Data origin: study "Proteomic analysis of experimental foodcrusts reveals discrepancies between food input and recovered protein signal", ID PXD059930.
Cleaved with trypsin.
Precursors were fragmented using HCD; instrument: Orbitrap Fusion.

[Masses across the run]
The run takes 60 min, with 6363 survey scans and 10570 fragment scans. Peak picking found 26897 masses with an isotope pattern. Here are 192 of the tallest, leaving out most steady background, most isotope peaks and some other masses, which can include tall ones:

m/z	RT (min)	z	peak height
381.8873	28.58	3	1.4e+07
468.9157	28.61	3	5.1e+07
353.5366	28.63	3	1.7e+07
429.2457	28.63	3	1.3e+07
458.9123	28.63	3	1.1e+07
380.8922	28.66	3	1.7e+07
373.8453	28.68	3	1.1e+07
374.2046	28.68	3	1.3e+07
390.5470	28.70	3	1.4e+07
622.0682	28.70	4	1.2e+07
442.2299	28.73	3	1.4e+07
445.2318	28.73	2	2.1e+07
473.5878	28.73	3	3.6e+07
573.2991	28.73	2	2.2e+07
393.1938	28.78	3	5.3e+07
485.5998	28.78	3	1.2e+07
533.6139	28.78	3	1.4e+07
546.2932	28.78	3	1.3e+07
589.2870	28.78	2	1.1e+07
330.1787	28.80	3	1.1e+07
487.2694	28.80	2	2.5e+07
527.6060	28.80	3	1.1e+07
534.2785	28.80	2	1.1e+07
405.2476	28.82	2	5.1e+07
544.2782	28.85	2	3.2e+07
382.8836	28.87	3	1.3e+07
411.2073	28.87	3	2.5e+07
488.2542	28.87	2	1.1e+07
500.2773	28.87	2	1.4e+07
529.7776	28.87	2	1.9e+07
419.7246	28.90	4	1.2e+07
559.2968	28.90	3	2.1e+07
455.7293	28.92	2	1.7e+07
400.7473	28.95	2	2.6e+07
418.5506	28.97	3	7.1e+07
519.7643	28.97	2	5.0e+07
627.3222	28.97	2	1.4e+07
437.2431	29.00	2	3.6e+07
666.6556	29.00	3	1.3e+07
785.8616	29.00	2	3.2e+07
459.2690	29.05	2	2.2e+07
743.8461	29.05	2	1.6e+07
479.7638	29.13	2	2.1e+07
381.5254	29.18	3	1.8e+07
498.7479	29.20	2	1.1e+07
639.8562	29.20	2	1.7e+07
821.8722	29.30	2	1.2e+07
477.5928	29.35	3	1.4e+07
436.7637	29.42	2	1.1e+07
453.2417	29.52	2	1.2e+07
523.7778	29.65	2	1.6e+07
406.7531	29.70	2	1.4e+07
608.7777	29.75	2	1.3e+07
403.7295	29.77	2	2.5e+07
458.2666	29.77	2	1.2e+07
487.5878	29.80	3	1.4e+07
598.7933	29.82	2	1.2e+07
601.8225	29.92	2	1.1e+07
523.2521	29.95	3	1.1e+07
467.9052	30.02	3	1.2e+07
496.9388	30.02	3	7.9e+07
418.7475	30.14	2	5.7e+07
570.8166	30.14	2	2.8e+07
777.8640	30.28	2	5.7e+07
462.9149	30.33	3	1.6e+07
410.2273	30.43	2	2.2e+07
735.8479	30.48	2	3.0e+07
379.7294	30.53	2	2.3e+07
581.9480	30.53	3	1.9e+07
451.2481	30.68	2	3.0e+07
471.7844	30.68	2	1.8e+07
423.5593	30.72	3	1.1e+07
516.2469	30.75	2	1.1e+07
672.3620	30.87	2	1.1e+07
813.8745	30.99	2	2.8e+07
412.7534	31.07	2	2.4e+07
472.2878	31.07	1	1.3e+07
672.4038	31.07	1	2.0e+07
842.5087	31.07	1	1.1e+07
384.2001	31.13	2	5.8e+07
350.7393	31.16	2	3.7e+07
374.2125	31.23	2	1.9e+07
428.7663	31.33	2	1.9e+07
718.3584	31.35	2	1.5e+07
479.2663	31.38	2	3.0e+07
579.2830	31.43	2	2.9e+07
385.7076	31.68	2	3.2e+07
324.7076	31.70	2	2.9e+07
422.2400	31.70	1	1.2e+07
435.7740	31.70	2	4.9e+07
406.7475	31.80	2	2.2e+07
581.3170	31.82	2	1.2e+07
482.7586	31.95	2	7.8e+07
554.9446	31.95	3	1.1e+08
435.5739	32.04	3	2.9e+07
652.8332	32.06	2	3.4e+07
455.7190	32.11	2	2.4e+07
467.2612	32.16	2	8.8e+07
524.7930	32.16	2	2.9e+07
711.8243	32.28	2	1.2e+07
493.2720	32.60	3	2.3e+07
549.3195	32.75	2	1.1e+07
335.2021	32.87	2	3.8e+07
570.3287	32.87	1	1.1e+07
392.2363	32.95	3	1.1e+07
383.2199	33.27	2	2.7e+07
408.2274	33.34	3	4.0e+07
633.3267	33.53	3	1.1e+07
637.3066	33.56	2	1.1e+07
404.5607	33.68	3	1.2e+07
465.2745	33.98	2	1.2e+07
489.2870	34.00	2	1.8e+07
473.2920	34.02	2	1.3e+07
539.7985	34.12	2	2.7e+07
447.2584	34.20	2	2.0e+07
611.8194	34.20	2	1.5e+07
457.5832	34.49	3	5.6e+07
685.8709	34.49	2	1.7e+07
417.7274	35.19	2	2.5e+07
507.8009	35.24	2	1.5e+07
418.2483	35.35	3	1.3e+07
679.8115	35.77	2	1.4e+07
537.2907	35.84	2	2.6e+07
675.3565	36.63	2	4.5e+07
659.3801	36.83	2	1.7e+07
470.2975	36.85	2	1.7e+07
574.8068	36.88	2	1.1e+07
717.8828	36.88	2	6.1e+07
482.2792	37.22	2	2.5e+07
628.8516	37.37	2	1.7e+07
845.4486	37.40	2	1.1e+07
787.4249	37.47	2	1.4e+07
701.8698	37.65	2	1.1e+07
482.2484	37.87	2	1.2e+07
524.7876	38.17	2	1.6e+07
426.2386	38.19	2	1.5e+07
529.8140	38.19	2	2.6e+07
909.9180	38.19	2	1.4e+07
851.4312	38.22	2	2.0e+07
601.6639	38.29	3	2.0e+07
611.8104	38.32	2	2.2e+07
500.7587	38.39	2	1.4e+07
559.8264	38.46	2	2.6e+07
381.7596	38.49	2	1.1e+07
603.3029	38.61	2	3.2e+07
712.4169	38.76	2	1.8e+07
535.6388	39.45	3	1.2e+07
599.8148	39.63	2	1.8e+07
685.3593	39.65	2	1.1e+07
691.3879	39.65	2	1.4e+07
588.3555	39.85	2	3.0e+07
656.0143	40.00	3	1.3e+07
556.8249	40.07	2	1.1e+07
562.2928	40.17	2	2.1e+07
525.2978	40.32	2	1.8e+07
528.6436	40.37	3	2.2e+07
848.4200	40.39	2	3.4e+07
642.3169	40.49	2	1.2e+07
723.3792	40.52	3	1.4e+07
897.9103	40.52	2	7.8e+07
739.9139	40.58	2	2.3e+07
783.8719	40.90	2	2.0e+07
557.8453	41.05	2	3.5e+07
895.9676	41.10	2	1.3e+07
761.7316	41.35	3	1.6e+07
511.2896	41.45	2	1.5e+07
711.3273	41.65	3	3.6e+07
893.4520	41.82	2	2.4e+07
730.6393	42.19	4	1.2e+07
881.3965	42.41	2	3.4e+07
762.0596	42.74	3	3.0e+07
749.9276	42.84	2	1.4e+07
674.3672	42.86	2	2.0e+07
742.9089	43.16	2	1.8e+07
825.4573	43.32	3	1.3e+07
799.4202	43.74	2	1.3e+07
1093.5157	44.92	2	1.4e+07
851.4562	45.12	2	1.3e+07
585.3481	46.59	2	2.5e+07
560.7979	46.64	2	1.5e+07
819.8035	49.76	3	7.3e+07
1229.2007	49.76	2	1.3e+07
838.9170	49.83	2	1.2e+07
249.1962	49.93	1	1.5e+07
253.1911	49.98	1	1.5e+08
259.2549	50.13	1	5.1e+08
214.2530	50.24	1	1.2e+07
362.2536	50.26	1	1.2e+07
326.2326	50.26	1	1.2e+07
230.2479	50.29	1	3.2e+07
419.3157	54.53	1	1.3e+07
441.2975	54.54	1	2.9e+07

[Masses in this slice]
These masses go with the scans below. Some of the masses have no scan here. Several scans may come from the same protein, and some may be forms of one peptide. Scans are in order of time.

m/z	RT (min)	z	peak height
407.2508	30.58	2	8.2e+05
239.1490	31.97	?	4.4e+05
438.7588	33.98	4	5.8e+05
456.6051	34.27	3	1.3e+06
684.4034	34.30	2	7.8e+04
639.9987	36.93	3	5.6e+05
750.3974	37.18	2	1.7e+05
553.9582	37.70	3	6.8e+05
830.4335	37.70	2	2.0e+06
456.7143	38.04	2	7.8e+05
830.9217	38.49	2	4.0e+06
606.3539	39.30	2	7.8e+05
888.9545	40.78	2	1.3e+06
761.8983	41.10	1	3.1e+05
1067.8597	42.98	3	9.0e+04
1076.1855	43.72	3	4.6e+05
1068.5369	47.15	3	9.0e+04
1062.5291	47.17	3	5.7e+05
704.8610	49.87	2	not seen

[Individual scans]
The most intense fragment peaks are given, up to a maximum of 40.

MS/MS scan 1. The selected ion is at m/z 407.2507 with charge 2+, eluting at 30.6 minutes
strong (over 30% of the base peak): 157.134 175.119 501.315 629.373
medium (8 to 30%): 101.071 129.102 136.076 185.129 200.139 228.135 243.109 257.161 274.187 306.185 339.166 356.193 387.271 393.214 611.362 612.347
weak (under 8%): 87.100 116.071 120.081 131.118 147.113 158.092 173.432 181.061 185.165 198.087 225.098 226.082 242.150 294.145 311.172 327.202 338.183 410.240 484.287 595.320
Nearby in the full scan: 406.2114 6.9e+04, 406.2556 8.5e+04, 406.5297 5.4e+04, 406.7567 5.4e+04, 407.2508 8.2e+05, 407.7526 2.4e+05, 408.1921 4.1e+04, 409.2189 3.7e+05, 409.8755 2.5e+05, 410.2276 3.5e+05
First choice: ALQNLVR [firm]
Marked peaks: {"immonium Q": 101.071, "a2+": 157.134, "y1-NH3+": 158.092, "y1+": 175.119, "b2+": 185.129, "int. NL-CO": 200.139, "int. NL": 228.135, "int. LQ": 242.150, "int. QN": 243.109, "y2-NH3+": 257.161, "y2+": 274.187, "int. NLV": 327.202, "int. LQN": 356.193, "y3+": 387.271, "y4-NH3+": 484.287, "y4+": 501.315, "y5-NH3+": 612.347, "y5+": 629.373}

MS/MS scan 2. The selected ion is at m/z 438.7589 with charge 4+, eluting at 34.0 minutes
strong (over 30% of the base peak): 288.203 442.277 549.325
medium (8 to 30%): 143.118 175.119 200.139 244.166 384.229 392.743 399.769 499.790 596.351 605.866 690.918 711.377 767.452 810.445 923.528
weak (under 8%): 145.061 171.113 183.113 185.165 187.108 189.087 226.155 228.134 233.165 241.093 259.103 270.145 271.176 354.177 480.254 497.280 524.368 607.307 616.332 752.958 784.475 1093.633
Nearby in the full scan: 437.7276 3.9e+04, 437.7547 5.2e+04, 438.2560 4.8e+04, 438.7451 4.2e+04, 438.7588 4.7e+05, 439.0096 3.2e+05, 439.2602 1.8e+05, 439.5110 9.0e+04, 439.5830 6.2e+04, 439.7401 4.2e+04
First choice: GSNIGLIVDVPKRDLR [firm]
Marked peaks: {"int. IG-CO": 143.118, "b2+": 145.061, "int. IG": 171.113, "y1+": 175.119, "int. NI-CO": 200.139, "int. PK": 226.155, "int. NI": 228.134, "b3-H2O+": 241.093, "b3+": 259.103, "y2-NH3+": 271.176, "y2+": 288.203, "b4-H2O+": 354.177, "y6-NH3++": 384.229, "y6++": 392.743, "y7++": 442.277, "int. PKRD": 497.280, "y8++": 499.790, "y9++": 549.325, "y10++": 605.866, "y12++": 690.918, "y6-NH3+": 767.452, "y6+": 784.475}

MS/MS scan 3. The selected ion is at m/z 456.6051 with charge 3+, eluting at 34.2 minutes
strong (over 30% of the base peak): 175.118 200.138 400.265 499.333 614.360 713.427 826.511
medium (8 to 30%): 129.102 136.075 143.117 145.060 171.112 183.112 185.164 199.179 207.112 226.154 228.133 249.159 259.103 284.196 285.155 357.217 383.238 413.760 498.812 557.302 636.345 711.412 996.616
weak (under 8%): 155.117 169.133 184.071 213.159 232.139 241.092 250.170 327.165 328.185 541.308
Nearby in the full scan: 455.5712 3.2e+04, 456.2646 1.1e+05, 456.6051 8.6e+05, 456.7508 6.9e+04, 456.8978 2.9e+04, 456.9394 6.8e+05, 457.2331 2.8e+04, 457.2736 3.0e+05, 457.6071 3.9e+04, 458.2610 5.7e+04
Against scan 2, this peptide measures about 384.21 Da lighter. Shared peaks include that scan's b2+, b3+ and y1+. Shifted by that mass, divided by the ion's charge: scan 2's y6+ to 400.265 (y3+ here), y7++ to 250.170 (y4++ here), y9++ to 357.217 (y6++ here), y10++ to 413.760 (y7++ here), y12++ to 498.812 (y9++ here).
First choice: GSNIGLIVDVPKR [firm]
Marked peaks: {"int. IG-CO": 143.117, "b2+": 145.060, "int. IG": 171.112, "y1+": 175.118, "int. IV-CO": 185.164, "int. NI-CO": 200.138, "int. IV": 213.159, "int. PK": 226.154, "int. NI": 228.133, "b3-H2O+": 241.092, "y4++": 250.170, "b3+": 259.103, "int. IGL": 284.196, "int. NIG": 285.155, "int. IVD": 328.185, "y6++": 357.217, "y3-NH3+": 383.238, "y3+": 400.265, "y7++": 413.760, "y9++": 498.812, "y4+": 499.333, "y5+": 614.360, "y6+": 713.427, "y7+": 826.511, "y9+": 996.616}

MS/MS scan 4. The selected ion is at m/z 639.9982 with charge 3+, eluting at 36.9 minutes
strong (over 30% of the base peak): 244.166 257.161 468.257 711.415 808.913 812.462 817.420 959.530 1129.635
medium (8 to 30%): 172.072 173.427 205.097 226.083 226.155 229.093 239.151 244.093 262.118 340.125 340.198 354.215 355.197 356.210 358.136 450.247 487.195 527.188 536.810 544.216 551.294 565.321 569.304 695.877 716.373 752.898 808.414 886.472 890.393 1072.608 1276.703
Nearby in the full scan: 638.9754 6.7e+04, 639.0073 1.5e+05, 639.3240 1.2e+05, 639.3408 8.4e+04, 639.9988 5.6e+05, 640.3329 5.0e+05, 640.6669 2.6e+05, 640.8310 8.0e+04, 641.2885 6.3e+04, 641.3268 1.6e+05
First choice: GGGIENNFGLFTPNKQPK [firm]
Marked peaks: {"b3+": 172.072, "int. FG": 205.097, "int. EN-H2O": 226.083, "y2-H2O+": 226.155, "int. NN": 229.093, "int. EN": 244.093, "y2+": 244.166, "int. KQ": 257.161, "int. NF": 262.118, "int. ENN-H2O": 340.125, "int. PNK": 340.198, "y3-H2O+": 354.215, "y3-NH3+": 355.197, "y6++": 356.210, "int. ENN": 358.136, "int. PNKQ": 468.257, "y9++": 536.810, "y10++": 565.321, "y12++": 695.877, "y6+": 711.415, "y13++": 752.898, "y14-H2O++": 808.414, "y14-NH3++": 808.913, "y7+": 812.462, "y14++": 817.420, "y8+": 959.530, "y9+": 1072.608, "y10+": 1129.635, "y11+": 1276.703}

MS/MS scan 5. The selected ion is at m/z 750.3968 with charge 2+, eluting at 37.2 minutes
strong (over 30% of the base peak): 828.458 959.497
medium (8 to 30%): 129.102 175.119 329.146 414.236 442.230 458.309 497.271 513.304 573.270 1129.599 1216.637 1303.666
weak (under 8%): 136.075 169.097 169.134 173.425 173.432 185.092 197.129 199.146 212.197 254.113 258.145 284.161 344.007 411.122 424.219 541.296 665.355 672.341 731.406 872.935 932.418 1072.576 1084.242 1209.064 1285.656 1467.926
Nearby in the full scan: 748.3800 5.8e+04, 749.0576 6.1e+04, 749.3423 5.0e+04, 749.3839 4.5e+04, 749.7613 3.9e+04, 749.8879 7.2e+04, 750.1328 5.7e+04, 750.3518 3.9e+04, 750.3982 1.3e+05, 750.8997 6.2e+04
First choice: VPSSGLMPASDVAIR [firm]
Marked peaks: {"int. PA": 169.097, "a2+": 169.134, "y1+": 175.119, "int. PS": 185.092, "b2+": 197.129, "int. SGL": 258.145, "b3+": 284.161, "int. PSSG": 329.146, "int. PSSGL": 442.230, "y4+": 458.309, "a6+": 513.304, "b6+": 541.296, "int. PSSGLM": 573.270, "b7+": 672.341, "y7+": 731.406, "y8+": 828.458, "y9+": 959.497, "y10+": 1072.576, "y11+": 1129.599, "y12+": 1216.637, "y13-H2O+": 1285.656, "y13+": 1303.666}

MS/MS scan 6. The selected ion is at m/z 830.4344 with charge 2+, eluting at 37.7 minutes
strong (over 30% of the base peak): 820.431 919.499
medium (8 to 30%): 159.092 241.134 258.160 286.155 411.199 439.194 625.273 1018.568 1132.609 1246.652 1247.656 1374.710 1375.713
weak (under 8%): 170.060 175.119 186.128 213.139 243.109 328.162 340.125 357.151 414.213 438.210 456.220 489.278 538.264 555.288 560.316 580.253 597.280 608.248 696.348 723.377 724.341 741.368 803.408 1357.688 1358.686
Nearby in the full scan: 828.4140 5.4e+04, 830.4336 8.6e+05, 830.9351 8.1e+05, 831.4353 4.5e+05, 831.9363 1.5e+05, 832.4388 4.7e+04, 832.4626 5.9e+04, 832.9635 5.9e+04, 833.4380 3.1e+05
First choice: WVQNNVVPYASNIR [firm]
Marked peaks: {"immonium W": 159.092, "y1+": 175.119, "int. QN": 243.109, "a2+": 258.160, "b2+": 286.155, "int. NNV": 328.162, "int. QNN": 357.151, "b3+": 414.213, "int. VQNN": 456.220, "y4+": 489.278, "y5+": 560.316, "b5-NH3+": 625.273, "y6+": 723.377, "b6-NH3+": 724.341, "b6+": 741.368, "y7-NH3+": 803.408, "y7+": 820.431, "y8+": 919.499, "y9+": 1018.568, "y10+": 1132.609, "y11+": 1246.652, "y11+ isotope": 1247.656, "y12-NH3+": 1357.688, "y12-NH3+ isotope": 1358.686, "y12+": 1374.710, "y12+ isotope": 1375.713}

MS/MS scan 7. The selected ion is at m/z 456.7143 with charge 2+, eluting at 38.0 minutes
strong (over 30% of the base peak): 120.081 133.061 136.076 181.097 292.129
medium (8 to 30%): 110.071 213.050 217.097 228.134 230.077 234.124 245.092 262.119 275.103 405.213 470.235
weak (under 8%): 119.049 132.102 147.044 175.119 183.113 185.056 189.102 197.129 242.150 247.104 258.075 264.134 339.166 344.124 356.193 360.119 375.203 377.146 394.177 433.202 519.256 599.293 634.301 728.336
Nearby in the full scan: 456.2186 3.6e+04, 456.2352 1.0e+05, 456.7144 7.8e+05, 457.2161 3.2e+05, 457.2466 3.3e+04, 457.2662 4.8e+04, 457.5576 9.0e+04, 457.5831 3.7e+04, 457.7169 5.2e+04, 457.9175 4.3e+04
First choice: YQLNFNN [firm]
Marked peaks: {"immonium F": 120.081, "y1+": 133.061, "immonium Y": 136.076, "int. LN": 228.134, "y2-NH3+": 230.077, "int. NF-CO": 234.124, "int. QL": 242.150, "y2+": 247.104, "int. NF": 262.119, "a2+": 264.134, "b2-NH3+": 275.103, "b2+": 292.129, "int. QLN": 356.193, "int. LNF": 375.203, "y3-NH3+": 377.146, "y3+": 394.177, "b3+": 405.213, "b4+": 519.256}

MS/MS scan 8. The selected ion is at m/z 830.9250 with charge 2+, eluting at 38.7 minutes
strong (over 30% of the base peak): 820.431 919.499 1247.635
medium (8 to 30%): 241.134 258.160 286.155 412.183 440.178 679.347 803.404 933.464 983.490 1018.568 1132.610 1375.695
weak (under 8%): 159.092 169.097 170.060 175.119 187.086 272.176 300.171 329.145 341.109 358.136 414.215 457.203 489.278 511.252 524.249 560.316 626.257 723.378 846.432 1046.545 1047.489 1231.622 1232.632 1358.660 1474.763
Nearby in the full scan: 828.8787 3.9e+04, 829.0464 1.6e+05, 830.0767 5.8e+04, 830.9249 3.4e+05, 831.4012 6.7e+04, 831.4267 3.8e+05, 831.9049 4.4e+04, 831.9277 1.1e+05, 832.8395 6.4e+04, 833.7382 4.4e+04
Compared with scan 6, this peptide measures about 0.98 Da heavier. The peaks in common include scan 6's y1+, y4+, y5+, y6+, y7+, y8+, y9+ and y10+. Moved by the same mass: that scan's y11+ to 1247.635, y12+ to 1375.695.
First choice: WVQN(+0.98)NVVPYASNIR [good]
Marked peaks: {"immonium W": 159.092, "y1+": 175.119, "a2+": 258.160, "b2+": 286.155, "int. N(+0.98)NV": 329.145, "int. QN(+0.98)N": 358.136, "b3+": 414.215, "int. VQN(+0.98)N": 457.203, "y4+": 489.278, "y5+": 560.316, "b5-NH3+": 626.257, "y12-H2O++": 679.347, "y6+": 723.378, "y7-NH3+": 803.404, "y7+": 820.431, "y8+": 919.499, "y9+": 1018.568, "y10+": 1132.610, "y11+": 1247.635, "y12-NH3+": 1358.660, "y12+": 1375.695, "y13+": 1474.763}

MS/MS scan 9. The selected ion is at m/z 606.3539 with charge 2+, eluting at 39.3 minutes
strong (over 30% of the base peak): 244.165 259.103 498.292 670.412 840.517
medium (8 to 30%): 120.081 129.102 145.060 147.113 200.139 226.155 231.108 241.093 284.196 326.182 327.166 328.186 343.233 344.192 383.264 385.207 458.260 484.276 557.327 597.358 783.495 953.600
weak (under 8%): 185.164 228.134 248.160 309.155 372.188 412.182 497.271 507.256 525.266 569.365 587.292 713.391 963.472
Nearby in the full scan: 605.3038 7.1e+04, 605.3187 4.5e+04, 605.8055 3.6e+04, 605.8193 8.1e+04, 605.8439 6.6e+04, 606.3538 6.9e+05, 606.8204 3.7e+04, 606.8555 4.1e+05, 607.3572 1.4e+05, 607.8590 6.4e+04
Relative to scan 3, the neutral mass is about 156.10 Da lighter. Shared peaks include that scan's b2+ and b3+. Moved by the same mass: that scan's y3+ to 244.165 (y2+ here), y4+ to 343.233 (y3+ here), y5+ to 458.260 (y4+ here), y6+ to 557.327 (y5+ here), y7+ to 670.412 (y6+ here).
First choice: GSNIGLIVDVPK [firm]
Marked peaks: {"y1-H2O+": 129.102, "b2+": 145.060, "y1+": 147.113, "int. NI-CO": 200.139, "y2-H2O+": 226.155, "int. NI": 228.134, "a3+": 231.108, "b3-H2O+": 241.093, "y2+": 244.165, "b3+": 259.103, "int. IGL": 284.196, "int. IVD": 328.186, "y3+": 343.233, "a4+": 344.192, "b4+": 372.188, "int. GLIV": 383.264, "b5-NH3+": 412.182, "y4+": 458.260, "b6-NH3+": 525.266, "y5+": 557.327, "y6+": 670.412, "y7+": 783.495, "y8+": 840.517, "y9+": 953.600}

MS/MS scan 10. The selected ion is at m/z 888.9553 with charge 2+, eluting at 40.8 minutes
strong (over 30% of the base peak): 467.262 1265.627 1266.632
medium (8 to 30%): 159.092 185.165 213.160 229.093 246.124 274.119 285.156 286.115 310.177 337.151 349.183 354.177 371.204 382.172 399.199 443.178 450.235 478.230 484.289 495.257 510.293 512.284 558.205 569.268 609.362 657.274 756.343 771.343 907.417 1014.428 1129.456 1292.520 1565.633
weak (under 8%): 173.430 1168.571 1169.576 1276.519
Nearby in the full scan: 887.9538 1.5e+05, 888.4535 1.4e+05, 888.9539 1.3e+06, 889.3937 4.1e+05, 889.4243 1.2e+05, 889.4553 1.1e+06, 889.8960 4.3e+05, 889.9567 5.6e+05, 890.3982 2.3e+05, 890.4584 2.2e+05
First choice: LGNNLPSEEDVVSLYK [good]
Marked peaks: {"b3+": 285.156, "int. GNN": 286.115, "y2+": 310.177, "a4+": 371.204, "b4-NH3+": 382.172, "b4+": 399.199, "int. PSEE": 443.178, "a5+": 484.289, "b5-NH3+": 495.257, "y4+": 510.293, "b5+": 512.284, "int. PSEED": 558.205, "y5+": 609.362, "int. PSEEDV": 657.274, "y11+": 1265.627, "y11+ isotope": 1266.632}

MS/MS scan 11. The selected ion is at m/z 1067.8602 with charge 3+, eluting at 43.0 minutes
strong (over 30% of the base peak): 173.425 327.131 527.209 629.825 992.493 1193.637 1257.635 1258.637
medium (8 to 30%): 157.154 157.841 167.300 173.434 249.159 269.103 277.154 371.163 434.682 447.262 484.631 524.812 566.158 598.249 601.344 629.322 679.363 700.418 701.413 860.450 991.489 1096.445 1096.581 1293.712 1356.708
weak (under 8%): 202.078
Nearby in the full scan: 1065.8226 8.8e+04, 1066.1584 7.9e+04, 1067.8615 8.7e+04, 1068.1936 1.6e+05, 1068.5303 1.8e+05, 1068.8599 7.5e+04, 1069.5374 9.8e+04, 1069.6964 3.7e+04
First choice: YIAVGNEIMPNDAEAGSIVPAM(+15.99)QNVQNALR [good]
Marked peaks: {"a2+": 249.159, "b2+": 277.154, "int. PND": 327.131, "b4+": 447.262, "int. PNDAE": 527.209, "int. PNDAEA": 598.249, "y5+": 601.344, "y11++": 629.322, "y11++ isotope": 629.825, "y6+": 700.418, "b8+": 860.450, "b9+": 991.489, "b9+ isotope": 992.493, "y10-CH4SO+": 1096.581, "y11-CH4SO+": 1193.637, "y11+": 1257.635, "y11+ isotope": 1258.637, "y12+": 1356.708}

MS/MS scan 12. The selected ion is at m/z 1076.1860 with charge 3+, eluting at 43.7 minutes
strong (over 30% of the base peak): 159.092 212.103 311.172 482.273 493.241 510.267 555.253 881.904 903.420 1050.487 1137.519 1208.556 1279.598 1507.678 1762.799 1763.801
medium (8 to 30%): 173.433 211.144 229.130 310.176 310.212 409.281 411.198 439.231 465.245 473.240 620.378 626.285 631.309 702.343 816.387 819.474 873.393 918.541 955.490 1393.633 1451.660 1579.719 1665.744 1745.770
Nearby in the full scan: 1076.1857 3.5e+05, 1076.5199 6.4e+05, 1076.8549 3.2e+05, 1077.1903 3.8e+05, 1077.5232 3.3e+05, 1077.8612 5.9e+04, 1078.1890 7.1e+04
First choice: AGAPNVPIVVSESGWPSAGGNAASFSNAGTYYK [firm]
Marked peaks: {"immonium W": 159.092, "int. PI": 211.144, "int. PN": 212.103, "y2+": 310.176, "int. VPI": 310.212, "int. PNV": 311.172, "int. VPIV": 409.281, "b5+": 411.198, "y3+": 473.240, "a6+": 482.273, "b6-NH3+": 493.241, "b6+": 510.267, "int. PNVPIV": 620.378, "y5+": 631.309, "y6+": 702.343, "y7+": 816.387, "b9+": 819.474, "y18-NH3++": 873.393, "y18++": 881.904, "y8+": 903.420, "b10+": 918.541, "y9+": 1050.487, "y10+": 1137.519, "y11+": 1208.556, "y12+": 1279.598, "y13+": 1393.633, "y15+": 1507.678, "y17+": 1665.744, "y18-NH3+": 1745.770, "y18+": 1762.799, "y18+ isotope": 1763.801}

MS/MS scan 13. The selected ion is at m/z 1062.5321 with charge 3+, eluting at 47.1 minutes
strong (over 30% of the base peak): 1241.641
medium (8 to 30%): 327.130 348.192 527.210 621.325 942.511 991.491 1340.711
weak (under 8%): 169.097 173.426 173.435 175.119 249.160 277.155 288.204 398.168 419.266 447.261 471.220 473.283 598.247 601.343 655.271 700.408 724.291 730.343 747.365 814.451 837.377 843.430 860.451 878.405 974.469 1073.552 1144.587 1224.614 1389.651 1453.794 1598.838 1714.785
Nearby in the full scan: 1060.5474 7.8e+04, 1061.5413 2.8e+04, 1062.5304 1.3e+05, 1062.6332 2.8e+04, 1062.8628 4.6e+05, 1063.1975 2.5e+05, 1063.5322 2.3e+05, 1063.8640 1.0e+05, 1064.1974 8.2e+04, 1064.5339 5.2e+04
Relative to scan 11, the neutral mass is about 15.98 Da lighter. Shared peaks include that scan's b2+, b4+, b8+, b9+, y5+ and y6+. Moved by the same mass, divided by the ion's charge: that scan's y11+ to 1241.641, y11++ to 621.325, y12+ to 1340.711.
First choice: YIAVGNEIMPNDAEAGSIVPAMQNVQNALR [firm]
Marked peaks: {"int. PA": 169.097, "y1+": 175.119, "a2+": 249.160, "b2+": 277.155, "y2+": 288.204, "int. PND": 327.130, "b3+": 348.192, "int. PNDA": 398.168, "a4+": 419.266, "b4+": 447.261, "y4+": 473.283, "int. PNDAE": 527.210, "int. PNDAEA": 598.247, "y5+": 601.343, "y11++": 621.325, "y6+": 700.408, "b7-NH3+": 730.343, "b7+": 747.365, "y7+": 814.451, "b8-NH3+": 843.430, "b8+": 860.451, "y8+": 942.511, "b9-NH3+": 974.469, "b9+": 991.491, "y9+": 1073.552, "y10+": 1144.587, "y11-NH3+": 1224.614, "y11+": 1241.641, "y12+": 1340.711, "y13+": 1453.794, "b17-H2O+": 1714.785}

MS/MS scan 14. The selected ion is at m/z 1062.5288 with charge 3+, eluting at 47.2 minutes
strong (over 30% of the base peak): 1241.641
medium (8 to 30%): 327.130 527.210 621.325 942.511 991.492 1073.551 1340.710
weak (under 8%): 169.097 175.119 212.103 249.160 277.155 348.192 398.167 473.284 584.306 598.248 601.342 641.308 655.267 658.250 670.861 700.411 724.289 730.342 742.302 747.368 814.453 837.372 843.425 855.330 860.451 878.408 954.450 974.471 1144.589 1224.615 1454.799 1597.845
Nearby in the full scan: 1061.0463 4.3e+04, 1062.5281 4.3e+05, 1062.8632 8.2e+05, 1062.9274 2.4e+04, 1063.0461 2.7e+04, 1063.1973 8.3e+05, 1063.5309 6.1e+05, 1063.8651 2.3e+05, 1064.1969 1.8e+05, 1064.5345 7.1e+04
The same precursor as scan 13 and at about the same time. Recurring here: scan 13's y6+, y7+, y8+, y9+, y10+, y11+, y11++ and y12+.
First choice: YIAVGNEIMPNDAEAGSIVPAMQNVQNALR [firm]
Marked peaks: {"int. PA": 169.097, "y1+": 175.119, "int. PN": 212.103, "a2+": 249.160, "b2+": 277.155, "int. PND": 327.130, "b3+": 348.192, "int. PNDA": 398.167, "y4+": 473.284, "int. PNDAE": 527.210, "int. PNDAEA": 598.248, "y5+": 601.342, "y11++": 621.325, "int. PAMQNV": 641.308, "y12++": 670.861, "y6+": 700.411, "b7-NH3+": 730.342, "b7+": 747.368, "y7+": 814.453, "b8-NH3+": 843.425, "b8+": 860.451, "y8+": 942.511, "b9-NH3+": 974.471, "b9+": 991.492, "y9+": 1073.551, "y10+": 1144.589, "y11-NH3+": 1224.615, "y11+": 1241.641, "y12+": 1340.710, "y15+": 1597.845}

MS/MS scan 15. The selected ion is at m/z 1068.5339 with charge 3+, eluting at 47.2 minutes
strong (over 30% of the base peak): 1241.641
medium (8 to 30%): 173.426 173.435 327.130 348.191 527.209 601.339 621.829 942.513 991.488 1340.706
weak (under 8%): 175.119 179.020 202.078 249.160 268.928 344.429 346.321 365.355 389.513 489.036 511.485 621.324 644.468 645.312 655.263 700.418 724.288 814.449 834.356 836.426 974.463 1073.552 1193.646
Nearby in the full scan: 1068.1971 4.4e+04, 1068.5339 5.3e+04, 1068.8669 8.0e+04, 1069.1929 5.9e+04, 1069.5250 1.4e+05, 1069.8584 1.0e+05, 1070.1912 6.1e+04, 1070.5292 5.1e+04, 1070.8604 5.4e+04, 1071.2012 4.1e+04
First choice: YIAVGNEIMP(+15.99)NDAEAGSIVPAMQNVQNALR with an M+2 precursor [good]
Marked peaks: {"y1+": 175.119, "a2+": 249.160, "b3+": 348.191, "y5+": 601.339, "y11++": 621.324, "y11++ isotope": 621.829, "y6+": 700.418, "y7+": 814.449, "y8+": 942.513, "b9-NH3+": 974.463, "b9+": 991.488, "y9+": 1073.552, "y11+": 1241.641, "y12+": 1340.706}

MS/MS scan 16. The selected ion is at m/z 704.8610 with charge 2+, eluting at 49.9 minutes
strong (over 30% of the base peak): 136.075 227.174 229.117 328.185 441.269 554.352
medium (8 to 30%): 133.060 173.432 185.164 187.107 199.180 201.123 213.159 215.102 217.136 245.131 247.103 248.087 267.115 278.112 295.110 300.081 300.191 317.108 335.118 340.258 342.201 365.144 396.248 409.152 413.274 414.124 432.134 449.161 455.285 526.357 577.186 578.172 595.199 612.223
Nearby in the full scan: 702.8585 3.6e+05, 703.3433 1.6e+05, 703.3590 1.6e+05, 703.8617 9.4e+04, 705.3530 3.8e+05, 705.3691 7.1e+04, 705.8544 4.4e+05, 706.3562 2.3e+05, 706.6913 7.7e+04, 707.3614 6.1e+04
First choice: IDVILLMYNSNN [firm]
Marked peaks: {"y1+": 133.060, "immonium Y": 136.075, "int. VI-CO": 185.164, "int. DV-CO": 187.107, "int. IL-CO": 199.180, "a2+": 201.123, "int. VI": 213.159, "int. DV": 215.102, "int. LM-CO": 217.136, "int. IL": 227.174, "b2+": 229.117, "int. LM": 245.131, "y2+": 247.103, "int. MY-CO": 267.115, "int. YN": 278.112, "int. MY": 295.110, "a3+": 300.191, "y3-NH3+": 317.108, "b3+": 328.185, "int. ILL": 340.258, "int. YNS": 365.144, "int. MYN": 409.152, "a4+": 413.274, "b4+": 441.269, "a5+": 526.357, "b5+": 554.352}

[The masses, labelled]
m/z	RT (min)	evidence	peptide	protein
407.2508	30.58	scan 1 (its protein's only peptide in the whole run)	ALQNLVR	Peptidase C14 caspase domain-containing protein (A0A0J8DZ93) (rests on one peptide)
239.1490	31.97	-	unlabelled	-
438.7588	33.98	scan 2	GSNIGLIVDVPKRDLR	Glu2
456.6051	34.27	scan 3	GSNIGLIVDVPKR	Glu2
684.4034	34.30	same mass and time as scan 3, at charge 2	GSNIGLIVDVPKR	Glu2
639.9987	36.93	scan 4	GGGIENNFGLFTPNKQPK	Glu2
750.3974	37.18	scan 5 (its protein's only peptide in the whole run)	VPSSGLMPASDVAIR	ATP-dependent Clp protease proteolytic subunit (A0A0J8CL57) (rests on one peptide)
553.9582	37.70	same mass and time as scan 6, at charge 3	WVQNNVVPYASNIR	Glu2
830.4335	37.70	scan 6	WVQNNVVPYASNIR	Glu2
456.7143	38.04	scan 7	YQLNFNN	Glu2
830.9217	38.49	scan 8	WVQN(+0.98)NVVPYASNIR	Glu2
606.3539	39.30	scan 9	GSNIGLIVDVPK	Glu2
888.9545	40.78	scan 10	LGNNLPSEEDVVSLYK	Glu2
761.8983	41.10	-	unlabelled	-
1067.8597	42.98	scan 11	YIAVGNEIMPNDAEAGSIVPAM(+15.99)QNVQNALR	Glu2
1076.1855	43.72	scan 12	AGAPNVPIVVSESGWPSAGGNAASFSNAGTYYK	Glu2
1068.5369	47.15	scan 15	YIAVGNEIMP(+15.99)NDAEAGSIVPAMQNVQNALR with an M+2 precursor	Glu2
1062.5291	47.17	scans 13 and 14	YIAVGNEIMPNDAEAGSIVPAMQNVQNALR	Glu2
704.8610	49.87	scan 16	IDVILLMYNSNN	rRNA N-glycosylase (A0A0J8E469)

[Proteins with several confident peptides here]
- Scans 2, 3, 4, 6, 7, 8, 9, 10, 11, 12, 13, 14 and 15: 9 peptides of Glucan endo-1,3-beta-D-glucosidase (Glu2, Q9XFW8). These scans cover residues 37-52, 74-89, 101-144, 248-280 and 312-336 of its 336 residues.